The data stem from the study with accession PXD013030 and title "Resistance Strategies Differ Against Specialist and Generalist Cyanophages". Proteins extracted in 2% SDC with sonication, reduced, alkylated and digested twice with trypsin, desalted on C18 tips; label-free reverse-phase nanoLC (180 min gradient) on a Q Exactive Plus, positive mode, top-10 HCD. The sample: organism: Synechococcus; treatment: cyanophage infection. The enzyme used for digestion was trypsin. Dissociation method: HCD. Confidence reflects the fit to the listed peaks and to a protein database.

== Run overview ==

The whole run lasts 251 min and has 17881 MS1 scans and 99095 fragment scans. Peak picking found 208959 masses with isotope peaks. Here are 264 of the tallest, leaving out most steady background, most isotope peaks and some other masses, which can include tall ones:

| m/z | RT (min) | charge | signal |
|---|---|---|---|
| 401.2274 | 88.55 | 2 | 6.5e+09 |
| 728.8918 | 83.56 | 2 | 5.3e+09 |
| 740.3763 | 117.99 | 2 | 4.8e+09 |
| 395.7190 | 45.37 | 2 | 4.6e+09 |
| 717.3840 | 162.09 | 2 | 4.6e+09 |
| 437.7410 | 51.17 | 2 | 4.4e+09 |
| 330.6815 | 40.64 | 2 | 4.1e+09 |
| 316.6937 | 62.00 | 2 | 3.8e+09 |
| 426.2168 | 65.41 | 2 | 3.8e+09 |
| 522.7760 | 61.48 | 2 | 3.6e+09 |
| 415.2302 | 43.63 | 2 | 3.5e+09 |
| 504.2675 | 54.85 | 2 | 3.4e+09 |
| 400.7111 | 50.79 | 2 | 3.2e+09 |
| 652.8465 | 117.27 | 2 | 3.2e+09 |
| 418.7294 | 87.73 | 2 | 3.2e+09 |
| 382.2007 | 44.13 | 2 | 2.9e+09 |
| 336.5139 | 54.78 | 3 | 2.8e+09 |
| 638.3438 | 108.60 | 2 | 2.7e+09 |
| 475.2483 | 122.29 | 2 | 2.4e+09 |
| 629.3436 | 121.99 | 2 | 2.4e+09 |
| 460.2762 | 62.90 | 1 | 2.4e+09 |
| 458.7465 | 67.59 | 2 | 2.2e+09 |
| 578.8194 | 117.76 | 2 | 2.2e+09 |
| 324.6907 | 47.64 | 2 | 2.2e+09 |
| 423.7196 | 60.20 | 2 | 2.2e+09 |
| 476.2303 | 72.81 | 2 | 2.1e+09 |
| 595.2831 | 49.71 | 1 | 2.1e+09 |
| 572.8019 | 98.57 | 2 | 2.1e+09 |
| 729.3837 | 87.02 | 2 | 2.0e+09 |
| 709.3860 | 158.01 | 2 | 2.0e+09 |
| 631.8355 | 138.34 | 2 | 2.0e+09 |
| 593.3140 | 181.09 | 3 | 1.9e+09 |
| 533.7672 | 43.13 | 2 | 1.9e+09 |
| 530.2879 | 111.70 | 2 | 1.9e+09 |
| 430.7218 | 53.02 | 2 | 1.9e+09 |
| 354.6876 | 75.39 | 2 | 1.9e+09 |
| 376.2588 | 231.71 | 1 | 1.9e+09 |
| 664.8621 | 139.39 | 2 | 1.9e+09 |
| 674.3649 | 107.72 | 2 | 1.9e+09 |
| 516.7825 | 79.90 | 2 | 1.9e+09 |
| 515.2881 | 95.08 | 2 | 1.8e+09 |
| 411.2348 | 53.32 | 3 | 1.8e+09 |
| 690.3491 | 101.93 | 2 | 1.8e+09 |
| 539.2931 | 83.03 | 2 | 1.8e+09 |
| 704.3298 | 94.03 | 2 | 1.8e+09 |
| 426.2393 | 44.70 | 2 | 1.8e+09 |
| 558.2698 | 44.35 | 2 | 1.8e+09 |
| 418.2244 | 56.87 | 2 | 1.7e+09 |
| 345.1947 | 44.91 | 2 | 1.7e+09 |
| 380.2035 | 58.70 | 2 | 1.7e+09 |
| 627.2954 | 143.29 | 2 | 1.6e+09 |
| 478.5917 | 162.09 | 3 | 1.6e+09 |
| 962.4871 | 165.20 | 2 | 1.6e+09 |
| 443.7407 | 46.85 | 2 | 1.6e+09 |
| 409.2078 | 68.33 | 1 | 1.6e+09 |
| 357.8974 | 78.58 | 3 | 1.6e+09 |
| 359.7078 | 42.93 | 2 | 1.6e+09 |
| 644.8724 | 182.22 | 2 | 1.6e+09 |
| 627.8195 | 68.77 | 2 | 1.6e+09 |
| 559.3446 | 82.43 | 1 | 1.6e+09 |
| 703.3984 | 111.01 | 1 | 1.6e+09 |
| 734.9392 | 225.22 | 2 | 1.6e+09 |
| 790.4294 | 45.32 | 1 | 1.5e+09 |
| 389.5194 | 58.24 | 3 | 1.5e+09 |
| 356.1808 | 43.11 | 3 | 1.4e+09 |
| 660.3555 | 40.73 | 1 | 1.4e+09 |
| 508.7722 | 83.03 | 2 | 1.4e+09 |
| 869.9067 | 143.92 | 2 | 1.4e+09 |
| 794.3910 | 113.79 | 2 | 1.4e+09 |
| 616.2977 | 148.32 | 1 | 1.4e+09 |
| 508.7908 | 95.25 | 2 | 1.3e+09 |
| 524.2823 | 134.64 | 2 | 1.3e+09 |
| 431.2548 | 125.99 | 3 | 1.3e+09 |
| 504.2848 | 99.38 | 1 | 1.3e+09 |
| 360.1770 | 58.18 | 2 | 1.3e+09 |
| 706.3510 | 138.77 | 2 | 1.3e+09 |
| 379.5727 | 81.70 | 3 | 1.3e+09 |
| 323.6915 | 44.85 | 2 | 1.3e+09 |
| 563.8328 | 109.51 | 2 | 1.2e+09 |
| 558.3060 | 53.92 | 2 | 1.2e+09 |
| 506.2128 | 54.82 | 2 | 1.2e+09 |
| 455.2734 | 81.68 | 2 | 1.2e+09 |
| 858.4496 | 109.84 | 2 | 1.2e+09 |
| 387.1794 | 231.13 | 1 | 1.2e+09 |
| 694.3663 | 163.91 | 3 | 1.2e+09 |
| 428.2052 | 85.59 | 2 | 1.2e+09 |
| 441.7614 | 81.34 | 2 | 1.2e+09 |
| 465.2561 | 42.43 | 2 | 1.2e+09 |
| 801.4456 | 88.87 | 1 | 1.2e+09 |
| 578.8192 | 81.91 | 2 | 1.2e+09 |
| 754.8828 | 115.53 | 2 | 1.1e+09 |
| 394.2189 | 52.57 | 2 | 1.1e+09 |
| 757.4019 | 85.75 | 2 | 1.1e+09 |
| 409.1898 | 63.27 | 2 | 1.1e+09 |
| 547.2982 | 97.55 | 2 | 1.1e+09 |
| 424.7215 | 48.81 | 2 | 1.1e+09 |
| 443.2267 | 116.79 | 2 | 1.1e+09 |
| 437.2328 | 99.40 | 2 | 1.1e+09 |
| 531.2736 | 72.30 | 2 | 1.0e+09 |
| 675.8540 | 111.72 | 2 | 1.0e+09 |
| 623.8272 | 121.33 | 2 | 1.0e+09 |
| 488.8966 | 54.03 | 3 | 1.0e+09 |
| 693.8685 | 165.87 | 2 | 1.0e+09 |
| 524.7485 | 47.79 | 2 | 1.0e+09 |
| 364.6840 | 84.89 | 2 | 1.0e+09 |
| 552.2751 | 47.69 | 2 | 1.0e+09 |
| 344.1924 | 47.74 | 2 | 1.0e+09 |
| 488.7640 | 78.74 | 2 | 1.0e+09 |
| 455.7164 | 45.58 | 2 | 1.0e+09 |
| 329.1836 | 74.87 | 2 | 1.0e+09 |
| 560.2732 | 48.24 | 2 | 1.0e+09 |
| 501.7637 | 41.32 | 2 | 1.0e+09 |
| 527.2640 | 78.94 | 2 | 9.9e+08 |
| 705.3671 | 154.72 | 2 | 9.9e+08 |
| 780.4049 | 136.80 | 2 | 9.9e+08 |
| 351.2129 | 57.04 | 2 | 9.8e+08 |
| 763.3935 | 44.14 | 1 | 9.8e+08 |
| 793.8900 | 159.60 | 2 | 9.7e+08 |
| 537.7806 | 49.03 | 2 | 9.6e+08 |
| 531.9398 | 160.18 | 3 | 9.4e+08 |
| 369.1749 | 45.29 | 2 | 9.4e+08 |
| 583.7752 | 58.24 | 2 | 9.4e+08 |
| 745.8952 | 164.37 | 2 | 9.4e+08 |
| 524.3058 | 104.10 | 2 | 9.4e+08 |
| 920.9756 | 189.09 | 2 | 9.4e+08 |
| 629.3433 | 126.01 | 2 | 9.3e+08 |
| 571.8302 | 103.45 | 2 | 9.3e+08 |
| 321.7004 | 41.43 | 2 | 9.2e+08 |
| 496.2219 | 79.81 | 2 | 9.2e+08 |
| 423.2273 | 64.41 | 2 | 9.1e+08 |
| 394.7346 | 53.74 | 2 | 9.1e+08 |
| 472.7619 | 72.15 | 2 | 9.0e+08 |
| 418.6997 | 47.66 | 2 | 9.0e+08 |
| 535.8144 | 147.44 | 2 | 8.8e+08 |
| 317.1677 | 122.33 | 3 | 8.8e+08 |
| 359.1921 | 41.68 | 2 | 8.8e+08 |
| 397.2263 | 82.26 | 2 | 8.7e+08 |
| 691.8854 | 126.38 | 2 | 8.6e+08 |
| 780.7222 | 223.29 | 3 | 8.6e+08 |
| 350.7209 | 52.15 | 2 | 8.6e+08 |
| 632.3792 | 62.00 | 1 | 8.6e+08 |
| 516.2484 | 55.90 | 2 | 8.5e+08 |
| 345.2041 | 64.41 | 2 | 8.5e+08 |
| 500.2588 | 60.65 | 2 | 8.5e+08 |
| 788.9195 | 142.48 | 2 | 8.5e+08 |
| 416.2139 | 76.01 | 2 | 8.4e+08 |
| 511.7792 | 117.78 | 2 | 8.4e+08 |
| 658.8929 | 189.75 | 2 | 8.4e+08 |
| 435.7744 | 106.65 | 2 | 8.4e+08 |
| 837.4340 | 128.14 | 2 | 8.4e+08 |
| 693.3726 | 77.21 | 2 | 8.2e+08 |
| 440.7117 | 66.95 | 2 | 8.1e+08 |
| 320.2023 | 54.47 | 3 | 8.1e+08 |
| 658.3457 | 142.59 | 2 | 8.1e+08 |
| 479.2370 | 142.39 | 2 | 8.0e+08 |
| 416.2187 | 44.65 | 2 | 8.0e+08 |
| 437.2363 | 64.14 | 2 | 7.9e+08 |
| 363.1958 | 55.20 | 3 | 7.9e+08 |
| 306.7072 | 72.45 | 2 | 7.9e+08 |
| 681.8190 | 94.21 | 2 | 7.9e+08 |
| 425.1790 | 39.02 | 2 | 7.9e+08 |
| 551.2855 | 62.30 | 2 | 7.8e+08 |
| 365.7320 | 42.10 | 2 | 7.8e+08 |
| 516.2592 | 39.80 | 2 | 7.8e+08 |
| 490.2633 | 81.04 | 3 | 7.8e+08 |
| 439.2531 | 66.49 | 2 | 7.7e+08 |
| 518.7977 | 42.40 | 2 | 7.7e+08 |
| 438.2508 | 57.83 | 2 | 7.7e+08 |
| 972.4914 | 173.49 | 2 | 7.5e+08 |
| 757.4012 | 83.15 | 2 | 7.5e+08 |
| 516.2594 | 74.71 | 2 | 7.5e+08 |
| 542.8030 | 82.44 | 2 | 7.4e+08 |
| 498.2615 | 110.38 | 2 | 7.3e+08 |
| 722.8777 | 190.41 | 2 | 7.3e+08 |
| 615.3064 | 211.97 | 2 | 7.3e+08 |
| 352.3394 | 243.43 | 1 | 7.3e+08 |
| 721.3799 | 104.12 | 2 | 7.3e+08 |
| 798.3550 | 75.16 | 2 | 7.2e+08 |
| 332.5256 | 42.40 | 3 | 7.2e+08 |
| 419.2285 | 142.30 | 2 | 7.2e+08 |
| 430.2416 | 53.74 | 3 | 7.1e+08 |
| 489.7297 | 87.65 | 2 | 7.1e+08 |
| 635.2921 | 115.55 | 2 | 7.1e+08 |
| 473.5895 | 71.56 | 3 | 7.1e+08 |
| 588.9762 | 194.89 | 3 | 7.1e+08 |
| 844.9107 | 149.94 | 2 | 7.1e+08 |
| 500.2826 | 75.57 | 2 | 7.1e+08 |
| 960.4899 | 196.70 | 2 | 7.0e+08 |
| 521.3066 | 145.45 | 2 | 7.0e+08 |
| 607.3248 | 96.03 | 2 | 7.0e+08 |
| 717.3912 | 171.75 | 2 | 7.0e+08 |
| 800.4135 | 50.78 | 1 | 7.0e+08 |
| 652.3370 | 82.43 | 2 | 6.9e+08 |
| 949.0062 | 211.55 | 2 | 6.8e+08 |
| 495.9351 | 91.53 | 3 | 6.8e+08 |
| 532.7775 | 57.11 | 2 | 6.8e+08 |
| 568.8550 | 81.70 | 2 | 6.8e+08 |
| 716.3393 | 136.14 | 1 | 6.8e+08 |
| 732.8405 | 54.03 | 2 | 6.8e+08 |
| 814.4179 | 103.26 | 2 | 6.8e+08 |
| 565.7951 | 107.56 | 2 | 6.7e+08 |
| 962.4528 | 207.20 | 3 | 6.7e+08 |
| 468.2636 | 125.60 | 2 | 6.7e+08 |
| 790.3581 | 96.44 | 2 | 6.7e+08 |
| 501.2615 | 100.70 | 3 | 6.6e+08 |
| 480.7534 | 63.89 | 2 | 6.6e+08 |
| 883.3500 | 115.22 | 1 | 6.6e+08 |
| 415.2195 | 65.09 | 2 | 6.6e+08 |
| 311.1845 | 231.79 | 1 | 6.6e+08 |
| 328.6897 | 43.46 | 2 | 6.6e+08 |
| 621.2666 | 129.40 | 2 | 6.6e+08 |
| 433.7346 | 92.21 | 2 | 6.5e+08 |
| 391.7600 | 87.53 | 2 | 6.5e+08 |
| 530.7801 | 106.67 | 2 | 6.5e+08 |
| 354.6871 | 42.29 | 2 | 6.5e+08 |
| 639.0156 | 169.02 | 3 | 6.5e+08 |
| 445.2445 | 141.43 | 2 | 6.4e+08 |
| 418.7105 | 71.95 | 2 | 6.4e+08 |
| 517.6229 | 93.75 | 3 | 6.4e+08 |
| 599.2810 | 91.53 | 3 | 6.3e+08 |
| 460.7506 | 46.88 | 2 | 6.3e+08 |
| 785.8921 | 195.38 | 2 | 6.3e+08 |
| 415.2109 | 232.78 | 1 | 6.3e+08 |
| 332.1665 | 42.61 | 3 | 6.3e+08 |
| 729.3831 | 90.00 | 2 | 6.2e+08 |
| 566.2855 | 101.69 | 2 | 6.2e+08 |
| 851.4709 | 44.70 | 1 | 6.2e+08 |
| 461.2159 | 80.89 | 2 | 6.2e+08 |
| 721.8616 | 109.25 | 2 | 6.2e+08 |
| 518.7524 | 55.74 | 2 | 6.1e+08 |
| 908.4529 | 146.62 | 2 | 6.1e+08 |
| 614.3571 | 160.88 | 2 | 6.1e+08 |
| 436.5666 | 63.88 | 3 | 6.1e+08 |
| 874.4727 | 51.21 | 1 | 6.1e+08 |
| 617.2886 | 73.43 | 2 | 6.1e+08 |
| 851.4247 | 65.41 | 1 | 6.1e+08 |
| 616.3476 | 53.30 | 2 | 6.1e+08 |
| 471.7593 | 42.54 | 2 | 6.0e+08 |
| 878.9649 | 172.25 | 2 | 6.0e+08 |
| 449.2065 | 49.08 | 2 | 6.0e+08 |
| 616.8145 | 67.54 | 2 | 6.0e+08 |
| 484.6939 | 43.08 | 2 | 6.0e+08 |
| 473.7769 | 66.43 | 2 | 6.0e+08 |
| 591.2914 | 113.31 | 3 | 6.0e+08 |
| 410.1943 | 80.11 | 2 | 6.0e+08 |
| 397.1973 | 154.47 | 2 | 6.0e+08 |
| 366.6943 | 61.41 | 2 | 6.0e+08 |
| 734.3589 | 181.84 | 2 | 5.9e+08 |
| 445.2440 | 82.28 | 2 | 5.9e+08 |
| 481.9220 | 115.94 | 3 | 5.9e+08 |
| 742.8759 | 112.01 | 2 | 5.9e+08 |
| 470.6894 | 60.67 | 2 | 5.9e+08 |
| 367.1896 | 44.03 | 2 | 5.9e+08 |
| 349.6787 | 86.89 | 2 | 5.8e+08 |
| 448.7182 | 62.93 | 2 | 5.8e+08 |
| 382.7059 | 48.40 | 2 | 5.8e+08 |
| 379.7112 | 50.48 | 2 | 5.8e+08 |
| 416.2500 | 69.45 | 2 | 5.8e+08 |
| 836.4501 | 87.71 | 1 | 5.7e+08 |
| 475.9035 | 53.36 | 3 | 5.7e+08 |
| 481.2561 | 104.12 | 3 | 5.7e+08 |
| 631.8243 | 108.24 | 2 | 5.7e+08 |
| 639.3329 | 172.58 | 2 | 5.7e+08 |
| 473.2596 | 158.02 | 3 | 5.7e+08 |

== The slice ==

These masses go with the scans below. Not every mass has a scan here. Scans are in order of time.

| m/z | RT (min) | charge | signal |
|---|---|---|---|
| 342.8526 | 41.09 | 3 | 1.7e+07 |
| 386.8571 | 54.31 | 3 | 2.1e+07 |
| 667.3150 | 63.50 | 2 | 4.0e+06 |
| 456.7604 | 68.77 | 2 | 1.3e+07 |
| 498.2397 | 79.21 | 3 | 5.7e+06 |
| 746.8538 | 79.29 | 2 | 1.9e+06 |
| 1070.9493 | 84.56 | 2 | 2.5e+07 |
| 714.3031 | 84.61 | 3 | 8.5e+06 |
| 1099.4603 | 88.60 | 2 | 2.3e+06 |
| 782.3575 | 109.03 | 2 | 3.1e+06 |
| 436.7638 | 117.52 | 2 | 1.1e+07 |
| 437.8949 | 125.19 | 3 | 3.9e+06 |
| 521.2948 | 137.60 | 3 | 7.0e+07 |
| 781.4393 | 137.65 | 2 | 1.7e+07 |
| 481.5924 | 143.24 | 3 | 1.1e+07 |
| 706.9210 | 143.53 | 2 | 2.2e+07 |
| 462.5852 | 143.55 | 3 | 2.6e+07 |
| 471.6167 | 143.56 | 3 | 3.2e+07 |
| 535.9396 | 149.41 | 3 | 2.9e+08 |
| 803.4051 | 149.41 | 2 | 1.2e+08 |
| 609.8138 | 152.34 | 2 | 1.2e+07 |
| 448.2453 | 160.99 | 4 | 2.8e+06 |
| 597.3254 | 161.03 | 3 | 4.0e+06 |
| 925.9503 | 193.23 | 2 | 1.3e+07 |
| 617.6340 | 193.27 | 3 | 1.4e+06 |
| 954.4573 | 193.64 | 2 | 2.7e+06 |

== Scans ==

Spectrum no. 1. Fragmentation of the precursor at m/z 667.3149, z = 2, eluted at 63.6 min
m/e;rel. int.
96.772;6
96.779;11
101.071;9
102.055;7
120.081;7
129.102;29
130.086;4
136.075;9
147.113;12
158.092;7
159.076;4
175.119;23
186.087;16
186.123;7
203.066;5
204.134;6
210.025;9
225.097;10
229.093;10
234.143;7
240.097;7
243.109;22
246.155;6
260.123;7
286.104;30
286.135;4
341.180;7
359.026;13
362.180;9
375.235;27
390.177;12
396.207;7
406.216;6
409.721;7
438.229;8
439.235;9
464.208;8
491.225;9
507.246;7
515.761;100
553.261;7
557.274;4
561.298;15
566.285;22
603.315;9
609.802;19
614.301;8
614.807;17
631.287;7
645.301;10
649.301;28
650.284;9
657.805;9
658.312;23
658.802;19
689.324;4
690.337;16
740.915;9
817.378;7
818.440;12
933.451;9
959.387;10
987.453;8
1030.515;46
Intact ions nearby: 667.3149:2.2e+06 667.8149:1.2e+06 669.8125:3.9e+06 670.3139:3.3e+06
Peptide candidates: {"DSTPDKEADSIR": "99%"}
Assigned peaks: 515.761 (y9++), 1030.515 (y9), 286.104 (b3-H2O), 375.235 (y3), 175.119 (y1), 658.312 (p-H2O++), 566.285 (y10++), 658.802 (p-NH3++), 609.802 (y11++), 690.337 (y6), 561.298 (y5), 818.440 (y7), 959.387 (b9), 409.721 (y7++), 102.055 (immonium E), 158.092 (y1-NH3), 341.180 (PDK internal), 507.246 (y9-NH3++), 203.066 (b2), 557.274 (y10-H2O++)

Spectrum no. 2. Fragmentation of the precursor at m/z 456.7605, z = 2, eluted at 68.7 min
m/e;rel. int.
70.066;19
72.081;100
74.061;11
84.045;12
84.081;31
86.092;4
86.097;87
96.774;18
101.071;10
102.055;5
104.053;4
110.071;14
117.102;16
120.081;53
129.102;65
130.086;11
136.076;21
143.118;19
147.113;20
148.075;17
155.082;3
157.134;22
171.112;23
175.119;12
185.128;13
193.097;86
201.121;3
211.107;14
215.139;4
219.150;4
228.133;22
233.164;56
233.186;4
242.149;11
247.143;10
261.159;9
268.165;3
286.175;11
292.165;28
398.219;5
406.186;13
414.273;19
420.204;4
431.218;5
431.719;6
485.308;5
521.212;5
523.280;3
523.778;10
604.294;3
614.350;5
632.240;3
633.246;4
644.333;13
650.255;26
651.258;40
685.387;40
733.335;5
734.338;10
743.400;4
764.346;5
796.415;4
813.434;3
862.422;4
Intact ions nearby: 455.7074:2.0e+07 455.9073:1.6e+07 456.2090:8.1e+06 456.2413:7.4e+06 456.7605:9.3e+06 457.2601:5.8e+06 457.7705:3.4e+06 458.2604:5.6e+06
Peptide candidates: {"VQAEAPGLK": "99%"}
Assigned peaks: 72.081 (immonium V), 86.097 (immonium L/I), 129.102 (y1-H2O), 685.387 (y7), 84.081 (immonium K-NH3), 228.133 (b2), 147.113 (y1), 414.273 (y4), 70.066 (immonium P), 211.107 (b2-NH3), 84.045 (immonium E-H2O), 130.086 (y1-NH3), 101.071 (immonium Q), 398.219 (y8-H2O++), 614.350 (y6), 102.055 (immonium E), 485.308 (y5), 796.415 (y8-NH3), 268.165 (PGL internal), 813.434 (y8)

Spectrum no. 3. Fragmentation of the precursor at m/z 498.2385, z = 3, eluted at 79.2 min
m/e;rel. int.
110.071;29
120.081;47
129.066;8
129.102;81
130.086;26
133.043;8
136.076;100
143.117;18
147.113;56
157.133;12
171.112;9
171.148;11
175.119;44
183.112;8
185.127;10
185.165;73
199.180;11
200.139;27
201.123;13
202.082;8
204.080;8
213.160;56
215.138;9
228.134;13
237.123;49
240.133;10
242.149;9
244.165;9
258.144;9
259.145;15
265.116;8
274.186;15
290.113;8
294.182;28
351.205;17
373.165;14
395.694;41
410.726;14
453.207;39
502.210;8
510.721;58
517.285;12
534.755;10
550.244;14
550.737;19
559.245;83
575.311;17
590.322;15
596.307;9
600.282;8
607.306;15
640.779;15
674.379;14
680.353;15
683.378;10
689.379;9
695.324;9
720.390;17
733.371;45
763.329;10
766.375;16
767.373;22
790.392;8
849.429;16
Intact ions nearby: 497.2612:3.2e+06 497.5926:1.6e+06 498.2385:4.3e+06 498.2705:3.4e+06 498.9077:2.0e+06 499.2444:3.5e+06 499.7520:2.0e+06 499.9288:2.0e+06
Peptide candidates: {"VLYPN[+0.9840]DGTDEGRR": "99%"}
Assigned peaks: 136.076 (immonium Y), 559.245 (y10++), 185.165 (a2), 510.721 (y9++), 213.160 (b2), 175.119 (y1), 395.694 (y7++), 453.207 (y8++), 550.737 (y10-NH3++), 259.145 (y4++), 640.779 (y11++), 550.244 (y10-H2O++), 373.165 (y10+++), 517.285 (y4), 502.210 (y9-NH3++)

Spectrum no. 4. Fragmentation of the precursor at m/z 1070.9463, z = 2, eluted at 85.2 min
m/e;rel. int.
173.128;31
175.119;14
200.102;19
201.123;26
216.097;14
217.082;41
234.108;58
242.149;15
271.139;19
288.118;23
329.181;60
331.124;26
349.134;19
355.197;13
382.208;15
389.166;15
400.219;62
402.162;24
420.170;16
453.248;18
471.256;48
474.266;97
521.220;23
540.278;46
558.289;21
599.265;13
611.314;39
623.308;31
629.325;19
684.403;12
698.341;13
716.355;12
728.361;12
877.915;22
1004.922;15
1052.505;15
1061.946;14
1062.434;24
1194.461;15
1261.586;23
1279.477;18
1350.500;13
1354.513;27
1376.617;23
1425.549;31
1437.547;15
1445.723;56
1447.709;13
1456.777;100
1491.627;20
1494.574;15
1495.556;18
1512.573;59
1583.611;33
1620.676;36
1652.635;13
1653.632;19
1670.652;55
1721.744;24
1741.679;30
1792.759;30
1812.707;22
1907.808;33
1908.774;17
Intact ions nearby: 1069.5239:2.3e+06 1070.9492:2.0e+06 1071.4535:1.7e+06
Peptide candidates: {"SLQAASASAC[+57.0215]DKADDETADTN": "99%"}
Assigned peaks: 400.219 (b4), 329.181 (b3), 1512.573 (y14), 234.108 (y2), 1670.652 (y16), 471.256 (b5), 540.278 (b6-H2O), 217.082 (y2-NH3), 611.314 (b7-H2O), 1620.676 (b16), 1907.808 (b19), 1583.611 (y15), 1425.549 (y13), 173.128 (a2), 1792.759 (b18), 1741.679 (y17), 1354.513 (y12), 331.124 (y3-H2O), 201.123 (b2), 1062.434 (b11), 1721.744 (b17), 402.162 (y4-H2O), 288.118 (TAD internal), 521.220 (y5), 1261.586 (b13), 1376.617 (b14), 1812.707 (y18), 558.289 (b6), 1491.627 (b15), 1653.632 (y16-NH3), 349.134 (y3), 271.139 (QAA internal), 629.325 (b7), 200.102 (QA internal), 453.248 (b5-H2O), 1495.556 (y14-NH3), 420.170 (y4), 382.208 (b4-H2O), 1194.461 (y11), 1494.574 (y14-H2O), 1004.922 (b20++), 389.166 (TADT internal), 242.149 (LQ internal), 1061.946 (p-H2O++), 216.097 (y2-H2O), 1652.635 (y16-H2O), 698.341 (b8-H2O), 716.355 (b8)

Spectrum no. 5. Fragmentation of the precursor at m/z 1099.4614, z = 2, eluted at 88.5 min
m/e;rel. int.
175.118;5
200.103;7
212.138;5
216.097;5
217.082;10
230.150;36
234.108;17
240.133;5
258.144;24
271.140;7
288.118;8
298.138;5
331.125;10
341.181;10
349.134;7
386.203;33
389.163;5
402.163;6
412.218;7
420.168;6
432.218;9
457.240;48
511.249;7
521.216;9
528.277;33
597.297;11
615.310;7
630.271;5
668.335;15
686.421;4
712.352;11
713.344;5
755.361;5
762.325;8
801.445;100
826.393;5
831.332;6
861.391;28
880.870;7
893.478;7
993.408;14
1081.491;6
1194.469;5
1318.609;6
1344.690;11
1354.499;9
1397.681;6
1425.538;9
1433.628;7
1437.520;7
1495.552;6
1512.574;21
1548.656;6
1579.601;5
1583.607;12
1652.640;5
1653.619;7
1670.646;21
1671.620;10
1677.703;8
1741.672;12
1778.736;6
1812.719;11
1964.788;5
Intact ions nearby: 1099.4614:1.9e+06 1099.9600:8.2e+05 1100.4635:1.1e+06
Peptide candidates: {"[+57.0215]-SLQAASASAC[+57.0215]DKADDETADTN": "40%", "something else": "60%"}
Assigned peaks: 457.240 (b4), 230.150 (a2), 386.203 (b3), 528.277 (b5), 258.144 (b2), 1512.574 (y14), 1670.646 (y16), 234.108 (y2), 668.335 (b7-H2O), 1583.607 (y15), 1741.672 (y17), 1812.719 (y18), 597.297 (b6-H2O), 217.082 (y2-NH3), 331.125 (y3-H2O), 1425.538 (y13), 1354.499 (y12), 521.216 (y5), 1677.703 (b16), 288.118 (TAD internal), 511.249 (b5-NH3), 200.103 (QA internal), 880.870 (b17-H2O++), 615.310 (b6), 1433.628 (b14), 349.134 (y3), 1653.619 (y16-NH3), 271.140 (QAA internal), 1548.656 (b15), 1318.609 (b13), 402.163 (y4-H2O), 420.168 (y4), 1778.736 (b17), 1495.552 (y14-NH3), 826.393 (b9-H2O), 1964.788 (b19), 216.097 (y2-H2O), 1652.640 (y16-H2O), 1194.469 (y11), 755.361 (b8-H2O), 240.133 (b2-H2O), 389.163 (TADT internal)

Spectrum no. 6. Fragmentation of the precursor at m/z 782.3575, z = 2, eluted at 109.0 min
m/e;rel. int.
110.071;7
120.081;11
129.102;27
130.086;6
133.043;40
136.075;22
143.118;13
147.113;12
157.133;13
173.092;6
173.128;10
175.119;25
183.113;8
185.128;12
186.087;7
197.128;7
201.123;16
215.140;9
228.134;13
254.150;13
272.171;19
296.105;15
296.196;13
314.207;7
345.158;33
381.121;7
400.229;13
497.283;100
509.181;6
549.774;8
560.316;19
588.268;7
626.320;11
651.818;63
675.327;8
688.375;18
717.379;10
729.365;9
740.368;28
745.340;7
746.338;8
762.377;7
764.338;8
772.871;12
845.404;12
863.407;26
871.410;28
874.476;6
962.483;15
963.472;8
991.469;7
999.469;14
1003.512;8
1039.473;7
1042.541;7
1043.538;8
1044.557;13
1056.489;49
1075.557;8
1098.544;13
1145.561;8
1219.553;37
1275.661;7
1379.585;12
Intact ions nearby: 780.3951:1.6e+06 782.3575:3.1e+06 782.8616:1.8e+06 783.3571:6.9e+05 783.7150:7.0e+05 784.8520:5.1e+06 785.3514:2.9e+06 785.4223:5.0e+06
Peptide candidates: {"ALC[+57.0215]YGQMNEPPGAR": "99%"}
Assigned peaks: 497.283 (y5), 1056.489 (y10), 133.043 (immonium C(cam)), 1219.553 (y11), 345.158 (b3), 740.368 (y7), 871.410 (y8), 175.119 (y1), 136.075 (immonium Y), 999.469 (y9), 400.229 (y4), 157.133 (a2), 1379.585 (y12), 185.128 (b2), 626.320 (y6), 1039.473 (y10-NH3), 381.121 (C[+57.0215]YG internal), 186.087 (GQ internal), 509.181 (C[+57.0215]YGQ internal)

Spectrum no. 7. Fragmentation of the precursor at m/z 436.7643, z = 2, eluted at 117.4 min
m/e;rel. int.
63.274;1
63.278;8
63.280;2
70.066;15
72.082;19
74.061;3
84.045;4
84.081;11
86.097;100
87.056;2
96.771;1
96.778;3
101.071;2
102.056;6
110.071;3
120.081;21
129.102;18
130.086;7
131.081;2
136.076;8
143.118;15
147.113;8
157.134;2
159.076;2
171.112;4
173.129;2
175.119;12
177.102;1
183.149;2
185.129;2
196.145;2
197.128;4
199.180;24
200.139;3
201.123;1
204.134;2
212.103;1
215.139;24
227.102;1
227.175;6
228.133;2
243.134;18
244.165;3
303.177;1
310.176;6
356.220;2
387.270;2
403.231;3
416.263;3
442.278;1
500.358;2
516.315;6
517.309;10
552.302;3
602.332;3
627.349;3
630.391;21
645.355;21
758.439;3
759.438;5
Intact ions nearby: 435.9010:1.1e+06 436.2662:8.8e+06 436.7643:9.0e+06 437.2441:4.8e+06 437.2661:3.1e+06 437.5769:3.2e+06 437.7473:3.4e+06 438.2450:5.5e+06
Peptide candidates: {"LELTLQR": "99%"}
Assigned peaks: 86.097 (immonium L/I), 215.139 (a2), 630.391 (y5), 243.134 (b2), 175.119 (y1), 517.309 (y4), 102.056 (immonium E), 759.438 (y6), 84.045 (immonium E-H2O), 74.061 (immonium T), 416.263 (y3), 101.071 (immonium Q), 356.220 (b3), 303.177 (y2)

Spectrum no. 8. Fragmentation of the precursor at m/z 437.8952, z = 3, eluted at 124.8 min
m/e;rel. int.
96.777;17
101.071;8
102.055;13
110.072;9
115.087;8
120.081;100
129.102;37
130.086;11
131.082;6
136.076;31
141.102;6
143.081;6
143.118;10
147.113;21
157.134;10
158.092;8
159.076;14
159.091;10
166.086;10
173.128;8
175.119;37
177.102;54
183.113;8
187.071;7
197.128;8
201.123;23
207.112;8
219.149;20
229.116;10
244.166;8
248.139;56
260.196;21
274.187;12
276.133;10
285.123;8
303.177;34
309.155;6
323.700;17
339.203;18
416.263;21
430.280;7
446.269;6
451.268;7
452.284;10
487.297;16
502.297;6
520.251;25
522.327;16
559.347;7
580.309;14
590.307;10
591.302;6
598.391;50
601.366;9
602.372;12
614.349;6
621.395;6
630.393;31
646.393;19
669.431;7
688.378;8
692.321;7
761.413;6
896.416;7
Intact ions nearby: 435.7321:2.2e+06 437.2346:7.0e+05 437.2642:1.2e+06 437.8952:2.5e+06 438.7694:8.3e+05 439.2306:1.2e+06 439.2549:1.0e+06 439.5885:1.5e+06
Peptide candidates: {"FSDKEFAAIGAR": "70%", "GTC[+57.0215]RAYRDALK via the M+1 peak": "5%", "something else": "25%"}
Assigned peaks for the leading candidate: 120.081 (immonium F), 175.119 (y1), 303.177 (y3), 416.263 (y4), 487.297 (y5), 102.055 (immonium E), 688.378 (y7-NH3), 158.092 (y1-NH3), 207.112 (a2), 896.416 (b8)

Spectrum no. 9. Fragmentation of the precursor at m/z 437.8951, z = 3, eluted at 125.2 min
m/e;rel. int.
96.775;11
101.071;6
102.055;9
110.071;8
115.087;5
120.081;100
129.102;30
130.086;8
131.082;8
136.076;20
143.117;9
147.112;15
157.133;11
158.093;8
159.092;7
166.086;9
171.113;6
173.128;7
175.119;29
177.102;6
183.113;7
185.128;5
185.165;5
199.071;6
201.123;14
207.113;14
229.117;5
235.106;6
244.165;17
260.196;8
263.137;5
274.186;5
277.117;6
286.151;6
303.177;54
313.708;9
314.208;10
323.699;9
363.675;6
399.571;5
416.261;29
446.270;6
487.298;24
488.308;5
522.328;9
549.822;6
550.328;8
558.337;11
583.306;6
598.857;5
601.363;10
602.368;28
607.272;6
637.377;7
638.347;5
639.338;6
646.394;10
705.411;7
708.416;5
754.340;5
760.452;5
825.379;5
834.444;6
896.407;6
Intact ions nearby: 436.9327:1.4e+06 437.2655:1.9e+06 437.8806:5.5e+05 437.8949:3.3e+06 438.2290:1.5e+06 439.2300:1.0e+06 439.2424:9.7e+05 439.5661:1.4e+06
Peptide candidates: {"FSDKEFAAIGAR": "99%"}
Assigned peaks: 120.081 (immonium F), 303.177 (y3), 175.119 (y1), 416.261 (y4), 487.298 (y5), 207.113 (a2), 558.337 (y6), 157.133 (AI-CO internal), 102.055 (immonium E), 143.117 (IG-CO internal), 158.093 (y1-NH3), 705.411 (y7), 607.272 (b5), 896.407 (b8), 235.106 (b2), 277.117 (EF internal), 834.444 (y8), 171.113 (IG internal), 286.151 (y3-NH3), 754.340 (b6), 825.379 (b7), 185.128 (AI internal)

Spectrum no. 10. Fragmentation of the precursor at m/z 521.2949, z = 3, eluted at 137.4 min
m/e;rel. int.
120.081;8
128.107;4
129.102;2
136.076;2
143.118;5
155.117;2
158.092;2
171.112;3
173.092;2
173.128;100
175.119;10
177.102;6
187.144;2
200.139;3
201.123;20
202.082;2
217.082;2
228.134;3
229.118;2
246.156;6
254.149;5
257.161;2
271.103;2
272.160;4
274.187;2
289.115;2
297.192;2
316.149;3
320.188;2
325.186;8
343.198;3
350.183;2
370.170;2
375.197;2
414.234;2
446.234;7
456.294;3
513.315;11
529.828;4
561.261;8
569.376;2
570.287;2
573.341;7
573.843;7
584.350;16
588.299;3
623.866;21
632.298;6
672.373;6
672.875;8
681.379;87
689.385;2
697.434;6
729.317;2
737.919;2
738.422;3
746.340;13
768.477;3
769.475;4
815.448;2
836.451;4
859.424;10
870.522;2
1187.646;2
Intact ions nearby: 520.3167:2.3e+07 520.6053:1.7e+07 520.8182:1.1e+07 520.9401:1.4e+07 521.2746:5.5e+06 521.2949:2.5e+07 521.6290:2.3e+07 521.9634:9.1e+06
Peptide candidates: {"SIDTSGIRYPVVVR": "99%"}
Assigned peaks: 173.128 (a2), 681.379 (y12++), 623.866 (y11++), 201.123 (b2), 175.119 (y1), 672.875 (y12-H2O++ iso1), 573.843 (y10++ iso1), 573.341 (y10++), 672.373 (y12-H2O++), 143.118 (GI-CO internal), 529.828 (y9++), 171.112 (GI internal), 738.422 (y13++ iso1), 316.149 (b3), 229.118 (ID internal), 158.092 (y1-NH3), 569.376 (y5), 136.076 (immonium Y), 737.919 (y13++), 257.161 (y2-NH3), 274.187 (y2), 217.082 (DT internal)

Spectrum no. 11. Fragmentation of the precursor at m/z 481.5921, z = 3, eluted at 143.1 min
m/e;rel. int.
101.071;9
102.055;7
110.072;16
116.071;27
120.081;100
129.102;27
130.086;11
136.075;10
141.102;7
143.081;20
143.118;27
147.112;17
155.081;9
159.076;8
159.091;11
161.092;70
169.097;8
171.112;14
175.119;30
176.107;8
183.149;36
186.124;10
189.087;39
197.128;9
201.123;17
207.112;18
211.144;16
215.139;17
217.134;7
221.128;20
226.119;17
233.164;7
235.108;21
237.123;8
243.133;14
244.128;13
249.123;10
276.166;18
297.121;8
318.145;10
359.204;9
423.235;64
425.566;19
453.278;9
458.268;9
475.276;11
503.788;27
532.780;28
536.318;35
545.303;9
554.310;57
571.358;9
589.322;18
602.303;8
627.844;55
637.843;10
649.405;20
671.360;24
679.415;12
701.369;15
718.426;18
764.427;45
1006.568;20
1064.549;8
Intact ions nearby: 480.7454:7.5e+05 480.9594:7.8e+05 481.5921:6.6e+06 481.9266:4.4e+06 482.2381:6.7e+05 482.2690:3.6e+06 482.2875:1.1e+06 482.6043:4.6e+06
Peptide candidates: {"TSFTGK[+57.0215]DLLFTR": "90%"}
Assigned peaks: 120.081 (immonium F), 161.092 (a2), 423.235 (y3), 554.310 (y9++), 627.844 (y10++), 764.427 (y6), 189.087 (b2), 536.318 (y4), 175.119 (y1), 503.788 (y8++), 671.360 (y11++), 235.108 (SF internal), 649.405 (y5), 221.128 (FT-CO internal), 1006.568 (y8), 207.112 (SF-CO internal), 276.166 (y2), 475.276 (y7++), 249.123 (FT internal), 318.145 (b3-H2O), 545.303 (y9-H2O++), 159.076 (TG internal)

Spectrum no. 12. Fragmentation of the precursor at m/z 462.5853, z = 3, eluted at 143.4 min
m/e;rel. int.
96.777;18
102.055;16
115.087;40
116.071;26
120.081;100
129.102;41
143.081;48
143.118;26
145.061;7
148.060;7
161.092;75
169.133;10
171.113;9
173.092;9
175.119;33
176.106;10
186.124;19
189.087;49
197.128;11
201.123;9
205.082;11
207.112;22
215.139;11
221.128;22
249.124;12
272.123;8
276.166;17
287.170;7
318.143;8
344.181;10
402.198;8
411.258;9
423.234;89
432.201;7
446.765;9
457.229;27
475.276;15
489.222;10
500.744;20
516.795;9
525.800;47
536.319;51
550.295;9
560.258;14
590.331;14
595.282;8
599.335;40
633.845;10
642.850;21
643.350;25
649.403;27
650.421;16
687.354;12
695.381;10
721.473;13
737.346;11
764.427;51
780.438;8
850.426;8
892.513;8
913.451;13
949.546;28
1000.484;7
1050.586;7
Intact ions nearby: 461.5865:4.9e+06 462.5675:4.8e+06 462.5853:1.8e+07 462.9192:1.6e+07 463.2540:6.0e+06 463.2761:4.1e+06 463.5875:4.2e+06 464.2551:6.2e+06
Relative to scan 11, this peptide measures about 57.02 Da lighter. Shared peaks include scan 11's b2, y1, y2, y3, y4, y5 and y6. Moved by the same mass, divided by the ion's charge: scan 11's y7++ to 446.765, y8 to 949.546, y8++ to 475.276, y9++ to 525.800, y10++ to 599.335.
Peptide candidates: {"TSFTGKDLLFTR": "99%"}
Assigned peaks: 120.081 (immonium F), 423.234 (y3), 161.092 (a2), 764.427 (y6), 536.319 (y4), 189.087 (b2), 525.800 (y9++), 599.335 (y10++), 175.119 (y1), 949.546 (y8), 649.403 (y5), 643.350 (y11++ iso1), 221.128 (FT-CO internal), 642.850 (y11++), 186.124 (GK internal), 276.166 (y2), 475.276 (y8++), 590.331 (y10-H2O++), 249.124 (FT internal), 737.346 (b7), 633.845 (y11-H2O++), 516.795 (y9-H2O++), 446.765 (y7++), 850.426 (b8), 402.198 (TGKD internal), 318.143 (b3-H2O), 1050.586 (y9), 287.170 (TGK internal)

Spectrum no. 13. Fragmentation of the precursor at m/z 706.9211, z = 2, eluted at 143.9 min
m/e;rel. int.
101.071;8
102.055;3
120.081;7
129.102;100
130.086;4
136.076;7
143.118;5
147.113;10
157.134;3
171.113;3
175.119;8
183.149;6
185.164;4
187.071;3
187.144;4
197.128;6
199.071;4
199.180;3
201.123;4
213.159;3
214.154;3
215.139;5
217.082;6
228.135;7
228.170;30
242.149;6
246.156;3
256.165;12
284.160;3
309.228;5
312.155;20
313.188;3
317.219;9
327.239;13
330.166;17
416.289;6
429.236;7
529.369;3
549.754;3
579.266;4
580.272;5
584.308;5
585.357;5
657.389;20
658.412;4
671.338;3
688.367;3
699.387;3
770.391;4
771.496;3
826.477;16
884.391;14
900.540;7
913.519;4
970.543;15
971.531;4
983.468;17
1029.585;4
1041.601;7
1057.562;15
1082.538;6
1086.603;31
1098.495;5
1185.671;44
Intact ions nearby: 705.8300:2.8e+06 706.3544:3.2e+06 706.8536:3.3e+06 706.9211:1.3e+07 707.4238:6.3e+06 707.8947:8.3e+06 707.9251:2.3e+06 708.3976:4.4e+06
Peptide candidates: {"VKVGEEIEIVGIK": "99%"}
Assigned peaks: 129.102 (y1-H2O), 1185.671 (y11), 1086.603 (y10), 228.170 (b2), 657.389 (y12++), 327.239 (b3), 147.113 (y1), 317.219 (y3), 900.540 (y8), 416.289 (y4), 309.228 (b3-H2O), 1029.585 (y9), 130.086 (y1-NH3), 658.412 (y6), 529.369 (y5), 102.055 (immonium E), 771.496 (y7)
Another precursor seems to contribute: DTLVVGDDTFTTK [z=2] - 217.082 (b2), 330.166 (b3), 429.236 (b4), 983.468 (y9), 1082.538 (y10)

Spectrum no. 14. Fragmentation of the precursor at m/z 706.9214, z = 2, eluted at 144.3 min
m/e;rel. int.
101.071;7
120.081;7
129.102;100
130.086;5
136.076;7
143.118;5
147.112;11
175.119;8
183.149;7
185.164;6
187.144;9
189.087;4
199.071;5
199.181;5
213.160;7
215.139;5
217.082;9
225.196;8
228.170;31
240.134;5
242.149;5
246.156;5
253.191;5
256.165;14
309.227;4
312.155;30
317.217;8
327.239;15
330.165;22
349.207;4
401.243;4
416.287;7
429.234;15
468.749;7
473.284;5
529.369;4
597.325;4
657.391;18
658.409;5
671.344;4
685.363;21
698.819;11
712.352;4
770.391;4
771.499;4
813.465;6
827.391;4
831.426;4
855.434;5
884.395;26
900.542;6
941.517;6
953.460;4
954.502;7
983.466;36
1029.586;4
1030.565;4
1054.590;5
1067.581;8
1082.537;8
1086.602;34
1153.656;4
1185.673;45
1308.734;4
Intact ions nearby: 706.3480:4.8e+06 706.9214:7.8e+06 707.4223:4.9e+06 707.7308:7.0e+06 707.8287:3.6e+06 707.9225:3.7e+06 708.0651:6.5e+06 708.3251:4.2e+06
The same precursor as scan 13 and at about the same time. Recurring here: that scan's y5, y6, y7, y8, y9, y10, y11 and y12++.
Peptide candidates: {"VKVGEEIEIVGIK": "99%"}
Assigned peaks: 129.102 (y1-H2O), 1185.673 (y11), 1086.602 (y10), 228.170 (b2), 657.391 (y12++), 327.239 (b3), 147.112 (y1), 317.217 (y3), 416.287 (y4), 900.542 (y8), 130.086 (y1-NH3), 658.409 (y6), 529.369 (y5), 309.227 (b3-H2O), 1029.586 (y9), 771.499 (y7), 1153.656 (b11)
Another precursor seems to contribute: DTLVVGDDTFTTK [z=2] - 217.082 (b2), 330.165 (b3), 349.207 (y3), 429.234 (b4), 597.325 (y5), 712.352 (y6), 884.395 (y8), 983.466 (y9), 1082.537 (y10)

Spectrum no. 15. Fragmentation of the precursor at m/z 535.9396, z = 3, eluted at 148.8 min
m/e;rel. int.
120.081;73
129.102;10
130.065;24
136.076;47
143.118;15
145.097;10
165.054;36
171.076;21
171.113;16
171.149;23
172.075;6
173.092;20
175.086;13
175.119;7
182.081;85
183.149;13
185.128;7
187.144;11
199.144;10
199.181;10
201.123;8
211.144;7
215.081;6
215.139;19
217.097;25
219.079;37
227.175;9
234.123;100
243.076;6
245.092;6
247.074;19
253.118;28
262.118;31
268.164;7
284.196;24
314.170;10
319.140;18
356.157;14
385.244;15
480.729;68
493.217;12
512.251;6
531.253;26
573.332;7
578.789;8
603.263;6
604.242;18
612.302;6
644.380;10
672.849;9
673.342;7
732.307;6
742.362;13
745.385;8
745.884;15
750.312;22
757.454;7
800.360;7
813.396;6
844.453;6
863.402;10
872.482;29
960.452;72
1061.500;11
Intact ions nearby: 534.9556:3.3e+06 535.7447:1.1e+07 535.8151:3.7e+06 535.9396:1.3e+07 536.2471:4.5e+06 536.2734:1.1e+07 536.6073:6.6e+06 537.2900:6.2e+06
Peptide candidates: {"NFGLLTPIEQHHAE": "99%"}
Assigned peaks: 234.123 (a2), 120.081 (immonium F), 960.452 (y8), 480.729 (y8++), 262.118 (b2), 531.253 (y9++), 284.196 (GLL internal), 750.312 (y6), 215.139 (LT internal), 604.242 (y5-NH3), 319.140 (b3), 171.113 (GL internal), 385.244 (GLLT internal), 143.118 (GL-CO internal), 356.157 (y3), 183.149 (PI-CO internal), 742.362 (PIEQHH internal), 493.217 (y4), 1061.500 (y9), 187.144 (LT-CO internal), 199.181 (LL-CO internal), 863.402 (y7), 672.849 (y12++), 227.175 (LL internal), 578.789 (y10-H2O++), 211.144 (PI internal), 732.307 (y6-H2O), 245.092 (b2-NH3), 603.263 (y5-H2O)

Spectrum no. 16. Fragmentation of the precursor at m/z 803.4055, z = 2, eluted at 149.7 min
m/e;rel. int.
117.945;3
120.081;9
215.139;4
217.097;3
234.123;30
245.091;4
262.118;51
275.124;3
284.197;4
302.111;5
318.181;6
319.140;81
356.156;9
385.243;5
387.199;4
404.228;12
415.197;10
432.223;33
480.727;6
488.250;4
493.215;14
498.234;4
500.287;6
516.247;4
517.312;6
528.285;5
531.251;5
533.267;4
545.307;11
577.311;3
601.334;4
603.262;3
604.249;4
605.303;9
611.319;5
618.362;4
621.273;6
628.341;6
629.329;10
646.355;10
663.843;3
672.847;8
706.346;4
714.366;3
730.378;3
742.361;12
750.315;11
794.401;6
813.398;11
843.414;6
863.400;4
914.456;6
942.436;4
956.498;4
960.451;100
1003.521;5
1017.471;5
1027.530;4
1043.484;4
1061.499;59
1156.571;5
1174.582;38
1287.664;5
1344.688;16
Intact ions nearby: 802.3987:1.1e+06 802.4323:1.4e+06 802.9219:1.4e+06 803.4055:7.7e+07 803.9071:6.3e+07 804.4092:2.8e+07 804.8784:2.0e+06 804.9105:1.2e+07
The same neutral mass as scan 15, at another charge. The peaks in common include scan 15's y4, y6, y7, y8, y8++, y9, y9++ and y12++.
Peptide candidates: {"NFGLLTPIEQHHAE": "99%"}
Assigned peaks: 960.451 (y8), 319.140 (b3), 1061.499 (y9), 262.118 (b2), 1174.582 (y10), 432.223 (b4), 234.123 (a2), 1344.688 (y12), 493.215 (y4), 742.361 (PIEQHH internal), 404.228 (a4), 545.307 (b5), 750.315 (y6), 629.329 (b6-NH3), 646.355 (b6), 415.197 (b4-NH3), 356.156 (y3), 605.303 (PIEQH internal), 120.081 (immonium F), 672.847 (y12++), 480.727 (y8++), 621.273 (y5), 794.401 (p-H2O++), 318.181 (FGL internal), 628.341 (b6-H2O), 517.312 (a5), 531.251 (y9++), 385.243 (GLLT internal), 528.285 (b5-NH3), 1156.571 (y10-H2O), 1287.664 (y11), 302.111 (b3-NH3), 245.091 (b2-NH3), 1043.484 (y9-H2O), 942.436 (y8-H2O), 284.197 (GLL internal), 604.249 (y5-NH3), 215.139 (LT internal), 618.362 (a6), 863.400 (y7), 663.843 (y12-H2O++), 603.262 (y5-H2O), 275.124 (HH internal)

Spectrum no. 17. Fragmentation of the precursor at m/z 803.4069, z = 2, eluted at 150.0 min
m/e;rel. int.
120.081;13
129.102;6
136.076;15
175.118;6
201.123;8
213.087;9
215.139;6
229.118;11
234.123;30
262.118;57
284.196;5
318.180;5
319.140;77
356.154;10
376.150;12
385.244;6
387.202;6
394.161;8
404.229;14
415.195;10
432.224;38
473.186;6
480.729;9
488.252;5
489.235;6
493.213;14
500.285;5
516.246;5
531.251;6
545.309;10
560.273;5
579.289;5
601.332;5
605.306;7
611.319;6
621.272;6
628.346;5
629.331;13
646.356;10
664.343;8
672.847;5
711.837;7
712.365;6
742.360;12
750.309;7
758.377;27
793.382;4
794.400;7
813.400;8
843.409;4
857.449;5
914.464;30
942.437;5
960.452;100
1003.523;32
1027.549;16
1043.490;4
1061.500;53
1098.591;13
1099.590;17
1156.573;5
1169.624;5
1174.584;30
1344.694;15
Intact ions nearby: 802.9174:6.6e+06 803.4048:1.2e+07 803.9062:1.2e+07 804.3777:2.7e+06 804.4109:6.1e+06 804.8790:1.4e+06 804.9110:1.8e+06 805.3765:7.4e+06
The same neutral mass as scan 15, at another charge. Recurring here: scan 15's y3, y4, y6, y8, y8++, y9, y9++ and y12++.
Peptide candidates: {"NFGLLTPIEQHHAE": "99%"}
Assigned peaks: 960.452 (y8), 319.140 (b3), 262.118 (b2), 1061.500 (y9), 432.224 (b4), 234.123 (a2), 1174.584 (y10), 1344.694 (y12), 404.229 (a4), 493.213 (y4), 120.081 (immonium F), 629.331 (b6-NH3), 742.360 (PIEQHH internal), 545.309 (b5), 646.356 (b6), 356.154 (y3), 415.195 (b4-NH3), 480.729 (y8++), 605.306 (PIEQH internal), 750.309 (y6), 794.400 (p-H2O++), 621.272 (y5), 385.244 (GLLT internal), 215.139 (LT internal), 531.251 (y9++), 284.196 (GLL internal), 318.180 (FGL internal), 942.437 (y8-H2O), 672.847 (y12++), 628.346 (b6-H2O), 1156.573 (y10-H2O), 1043.490 (y9-H2O)

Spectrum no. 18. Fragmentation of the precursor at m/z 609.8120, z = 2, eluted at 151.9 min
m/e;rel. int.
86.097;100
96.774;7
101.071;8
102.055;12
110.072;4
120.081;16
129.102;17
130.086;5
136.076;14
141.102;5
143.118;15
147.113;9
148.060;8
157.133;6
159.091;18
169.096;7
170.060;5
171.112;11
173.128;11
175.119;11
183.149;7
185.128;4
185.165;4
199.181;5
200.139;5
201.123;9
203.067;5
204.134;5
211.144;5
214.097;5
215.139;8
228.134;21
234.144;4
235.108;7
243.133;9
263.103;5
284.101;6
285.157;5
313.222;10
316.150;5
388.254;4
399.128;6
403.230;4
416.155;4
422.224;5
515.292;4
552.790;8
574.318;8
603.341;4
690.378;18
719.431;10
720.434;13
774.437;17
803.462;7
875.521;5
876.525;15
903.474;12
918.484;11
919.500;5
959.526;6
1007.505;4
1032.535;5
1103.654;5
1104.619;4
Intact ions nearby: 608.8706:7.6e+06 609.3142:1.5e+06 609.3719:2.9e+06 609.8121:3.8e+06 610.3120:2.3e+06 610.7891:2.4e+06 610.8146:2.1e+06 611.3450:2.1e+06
Peptide candidates: {"WNDISSLVER": "99%"}
Assigned peaks: 86.097 (immonium L/I), 690.378 (y6), 159.091 (immonium W), 102.055 (immonium E), 918.484 (y8), 175.119 (y1), 803.462 (y7), 284.101 (b2-NH3), 399.128 (b3-NH3), 1032.535 (y9), 316.150 (DIS internal), 603.341 (y5), 416.155 (b3), 403.230 (y3)

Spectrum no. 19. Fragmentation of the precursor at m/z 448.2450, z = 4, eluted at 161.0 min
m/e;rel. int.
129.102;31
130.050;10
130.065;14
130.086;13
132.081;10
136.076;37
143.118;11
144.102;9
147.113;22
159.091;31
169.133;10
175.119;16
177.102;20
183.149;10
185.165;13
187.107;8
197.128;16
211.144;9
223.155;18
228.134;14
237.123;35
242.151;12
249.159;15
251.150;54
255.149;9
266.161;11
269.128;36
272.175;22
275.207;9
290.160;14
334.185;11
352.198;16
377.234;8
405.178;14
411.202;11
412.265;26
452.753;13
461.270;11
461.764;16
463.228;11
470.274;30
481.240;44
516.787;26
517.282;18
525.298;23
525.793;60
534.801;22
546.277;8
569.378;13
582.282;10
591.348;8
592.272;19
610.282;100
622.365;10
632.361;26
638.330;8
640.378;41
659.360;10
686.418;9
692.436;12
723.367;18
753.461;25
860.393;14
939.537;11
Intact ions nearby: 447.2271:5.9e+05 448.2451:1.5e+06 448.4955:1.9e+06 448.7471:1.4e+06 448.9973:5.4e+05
Peptide candidates: {"HLTEELQWLLDHKK": "99%"}
Assigned peaks: 610.282 (b5), 525.793 (y8-NH3++), 251.150 (b2), 481.240 (b4), 640.378 (y5), 159.091 (immonium W), 129.102 (y1-H2O), 470.274 (y7++), 412.265 (y3), 753.461 (y6), 525.298 (y8-H2O++), 147.113 (y1), 592.272 (b5-H2O), 223.155 (a2), 723.367 (b6), 461.764 (y7-NH3++), 352.198 (b3), 130.086 (y1-NH3), 242.151 (LQ internal), 939.537 (y7), 334.185 (b3-H2O), 461.270 (y7-H2O++), 266.161 (HK internal), 463.228 (b4-H2O), 622.365 (y5-H2O), 275.207 (y2), 377.234 (y6++)

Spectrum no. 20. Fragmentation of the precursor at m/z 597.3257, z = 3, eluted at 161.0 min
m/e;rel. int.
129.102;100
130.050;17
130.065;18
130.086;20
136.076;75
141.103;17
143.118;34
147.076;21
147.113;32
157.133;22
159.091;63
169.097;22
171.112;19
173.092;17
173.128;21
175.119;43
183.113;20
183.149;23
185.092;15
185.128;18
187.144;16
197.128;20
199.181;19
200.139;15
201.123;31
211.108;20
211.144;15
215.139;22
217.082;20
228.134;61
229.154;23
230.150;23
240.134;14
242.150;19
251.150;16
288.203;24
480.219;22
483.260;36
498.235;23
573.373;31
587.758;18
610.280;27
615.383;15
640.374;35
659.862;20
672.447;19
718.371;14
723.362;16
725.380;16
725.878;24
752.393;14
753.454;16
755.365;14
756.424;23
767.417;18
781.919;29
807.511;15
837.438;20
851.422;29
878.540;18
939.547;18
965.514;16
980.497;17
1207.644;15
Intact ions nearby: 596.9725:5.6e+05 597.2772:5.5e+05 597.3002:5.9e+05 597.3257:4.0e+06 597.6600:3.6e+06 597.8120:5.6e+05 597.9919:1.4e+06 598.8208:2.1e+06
The same neutral mass as scan 19, at another charge and at about the same time. Shared peaks include that scan's b2, b5, b6, y1, y5, y6 and y7.
Peptide candidates: {"HLTEELQWLLDHKK": "99%"}
Assigned peaks: 129.102 (y1-H2O), 159.091 (immonium W), 640.374 (y5), 147.113 (y1), 851.422 (b7), 610.280 (b5), 130.086 (y1-NH3), 939.547 (y7), 251.150 (b2), 753.454 (y6), 723.362 (b6)

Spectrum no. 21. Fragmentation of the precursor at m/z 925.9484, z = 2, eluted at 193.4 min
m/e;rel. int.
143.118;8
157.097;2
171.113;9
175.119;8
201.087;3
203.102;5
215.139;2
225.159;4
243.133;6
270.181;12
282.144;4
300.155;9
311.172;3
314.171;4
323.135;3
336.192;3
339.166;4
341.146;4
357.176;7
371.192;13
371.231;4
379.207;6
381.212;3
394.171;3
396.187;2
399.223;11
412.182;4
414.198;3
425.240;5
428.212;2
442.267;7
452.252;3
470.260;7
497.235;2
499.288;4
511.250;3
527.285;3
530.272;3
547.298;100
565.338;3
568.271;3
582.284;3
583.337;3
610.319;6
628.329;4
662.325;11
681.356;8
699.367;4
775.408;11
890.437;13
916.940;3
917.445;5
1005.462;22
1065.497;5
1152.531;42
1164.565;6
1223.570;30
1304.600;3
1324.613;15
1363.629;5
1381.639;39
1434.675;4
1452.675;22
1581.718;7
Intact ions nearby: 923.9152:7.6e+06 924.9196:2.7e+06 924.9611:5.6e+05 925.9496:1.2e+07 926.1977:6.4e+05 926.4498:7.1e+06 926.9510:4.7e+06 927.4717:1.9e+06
Peptide candidates: {"VGIEAGTAFDDLDPAGFR": "99%"}
Assigned peaks: 547.298 (y5), 1152.531 (y10), 1381.639 (y13), 1223.570 (y11), 1452.675 (y14), 1005.462 (y9), 1324.613 (y12), 371.192 (GIEA internal), 890.437 (y8), 270.181 (b3), 662.325 (y6), 775.408 (y7), 399.223 (b4), 300.155 (GIE internal), 171.113 (GI internal), 143.118 (GI-CO internal), 681.356 (b8-H2O), 175.119 (y1), 442.267 (a5), 470.260 (b5), 1581.718 (y15), 610.319 (b7-H2O), 379.207 (y3), 243.133 (IE internal), 1363.629 (y13-H2O), 917.445 (p-H2O++ iso1), 371.231 (a4), 314.171 (IEA internal), 699.367 (b8), 1434.675 (y14-H2O), 628.329 (b7), 499.288 (a6), 282.144 (GIE-H2O internal), 341.146 (DPAG internal), 452.252 (b5-H2O), 530.272 (y5-NH3), 381.212 (b4-H2O), 1304.600 (b13), 916.940 (p-H2O++), 201.087 (EA internal), 527.285 (b6), 157.097 (b2), 215.139 (IE-CO internal)

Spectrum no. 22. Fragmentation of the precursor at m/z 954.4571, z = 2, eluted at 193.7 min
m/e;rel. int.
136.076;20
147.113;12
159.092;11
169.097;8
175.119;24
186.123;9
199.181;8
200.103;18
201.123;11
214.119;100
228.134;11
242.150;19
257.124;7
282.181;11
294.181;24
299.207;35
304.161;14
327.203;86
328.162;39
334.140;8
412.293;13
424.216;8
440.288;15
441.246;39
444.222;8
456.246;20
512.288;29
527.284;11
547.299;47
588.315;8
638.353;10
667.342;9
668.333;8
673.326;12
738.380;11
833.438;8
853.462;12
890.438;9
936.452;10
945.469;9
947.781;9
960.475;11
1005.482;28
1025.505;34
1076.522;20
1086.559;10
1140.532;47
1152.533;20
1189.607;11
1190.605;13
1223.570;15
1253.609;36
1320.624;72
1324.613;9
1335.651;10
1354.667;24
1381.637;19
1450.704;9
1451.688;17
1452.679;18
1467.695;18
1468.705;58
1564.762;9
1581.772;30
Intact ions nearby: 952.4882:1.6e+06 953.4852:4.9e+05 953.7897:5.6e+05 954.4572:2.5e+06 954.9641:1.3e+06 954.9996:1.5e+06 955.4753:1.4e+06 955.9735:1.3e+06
Relative to scan 21, the neutral mass is about 57.02 Da heavier. The peaks in common include scan 21's y1, y5, y8, y10, y11, y12, y13 and y14. Moved by the same mass: scan 21's b2 to 214.119, b3 to 327.203, b4 to 456.246, b5 to 527.284.
Peptide candidates: {"[+57.0215]-VGIEAGTAFDDLDPAGFR": "70%", "something else": "30%"}
Assigned peaks: 214.119 (b2), 327.203 (b3), 547.299 (y5), 299.207 (a3), 175.119 (y1), 1152.533 (y10), 456.246 (b4), 1381.637 (y13), 1452.679 (y14), 1223.570 (y11), 738.380 (b8-H2O), 527.284 (b5), 667.342 (b7-H2O), 1324.613 (y12), 186.123 (a2), 890.438 (y8), 334.140 (AFD internal)

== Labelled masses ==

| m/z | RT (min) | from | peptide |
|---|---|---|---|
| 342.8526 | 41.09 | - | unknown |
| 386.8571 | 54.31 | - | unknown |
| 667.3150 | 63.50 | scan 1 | DSTPDKEADSIR |
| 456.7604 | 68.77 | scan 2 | VQAEAPGLK |
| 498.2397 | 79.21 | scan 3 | VLYPN[+0.9840]DGTDEGRR |
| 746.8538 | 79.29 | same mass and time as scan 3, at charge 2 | VLYPN[+0.9840]DGTDEGRR |
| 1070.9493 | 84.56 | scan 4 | SLQAASASAC[+57.0215]DKADDETADTN |
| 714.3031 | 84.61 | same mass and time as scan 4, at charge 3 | SLQAASASAC[+57.0215]DKADDETADTN |
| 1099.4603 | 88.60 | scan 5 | [+57.0215]-SLQAASASAC[+57.0215]DKADDETADTN (only a guess) |
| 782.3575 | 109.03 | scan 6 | ALC[+57.0215]YGQMNEPPGAR |
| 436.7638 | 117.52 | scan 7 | LELTLQR |
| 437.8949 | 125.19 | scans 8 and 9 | FSDKEFAAIGAR |
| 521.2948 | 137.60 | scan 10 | SIDTSGIRYPVVVR |
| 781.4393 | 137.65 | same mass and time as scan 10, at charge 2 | SIDTSGIRYPVVVR |
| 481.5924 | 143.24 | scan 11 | TSFTGK[+57.0215]DLLFTR |
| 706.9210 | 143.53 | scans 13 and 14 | VKVGEEIEIVGIK |
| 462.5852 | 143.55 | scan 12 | TSFTGKDLLFTR |
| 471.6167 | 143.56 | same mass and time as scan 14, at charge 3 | VKVGEEIEIVGIK |
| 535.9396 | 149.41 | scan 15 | NFGLLTPIEQHHAE |
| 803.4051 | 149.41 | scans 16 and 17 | NFGLLTPIEQHHAE |
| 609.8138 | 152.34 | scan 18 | WNDISSLVER |
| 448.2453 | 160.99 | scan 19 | HLTEELQWLLDHKK |
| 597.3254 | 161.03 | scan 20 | HLTEELQWLLDHKK |
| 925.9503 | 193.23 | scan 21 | VGIEAGTAFDDLDPAGFR |
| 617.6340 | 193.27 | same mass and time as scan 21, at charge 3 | VGIEAGTAFDDLDPAGFR |
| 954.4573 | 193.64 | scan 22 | [+57.0215]-VGIEAGTAFDDLDPAGFR (uncertain) |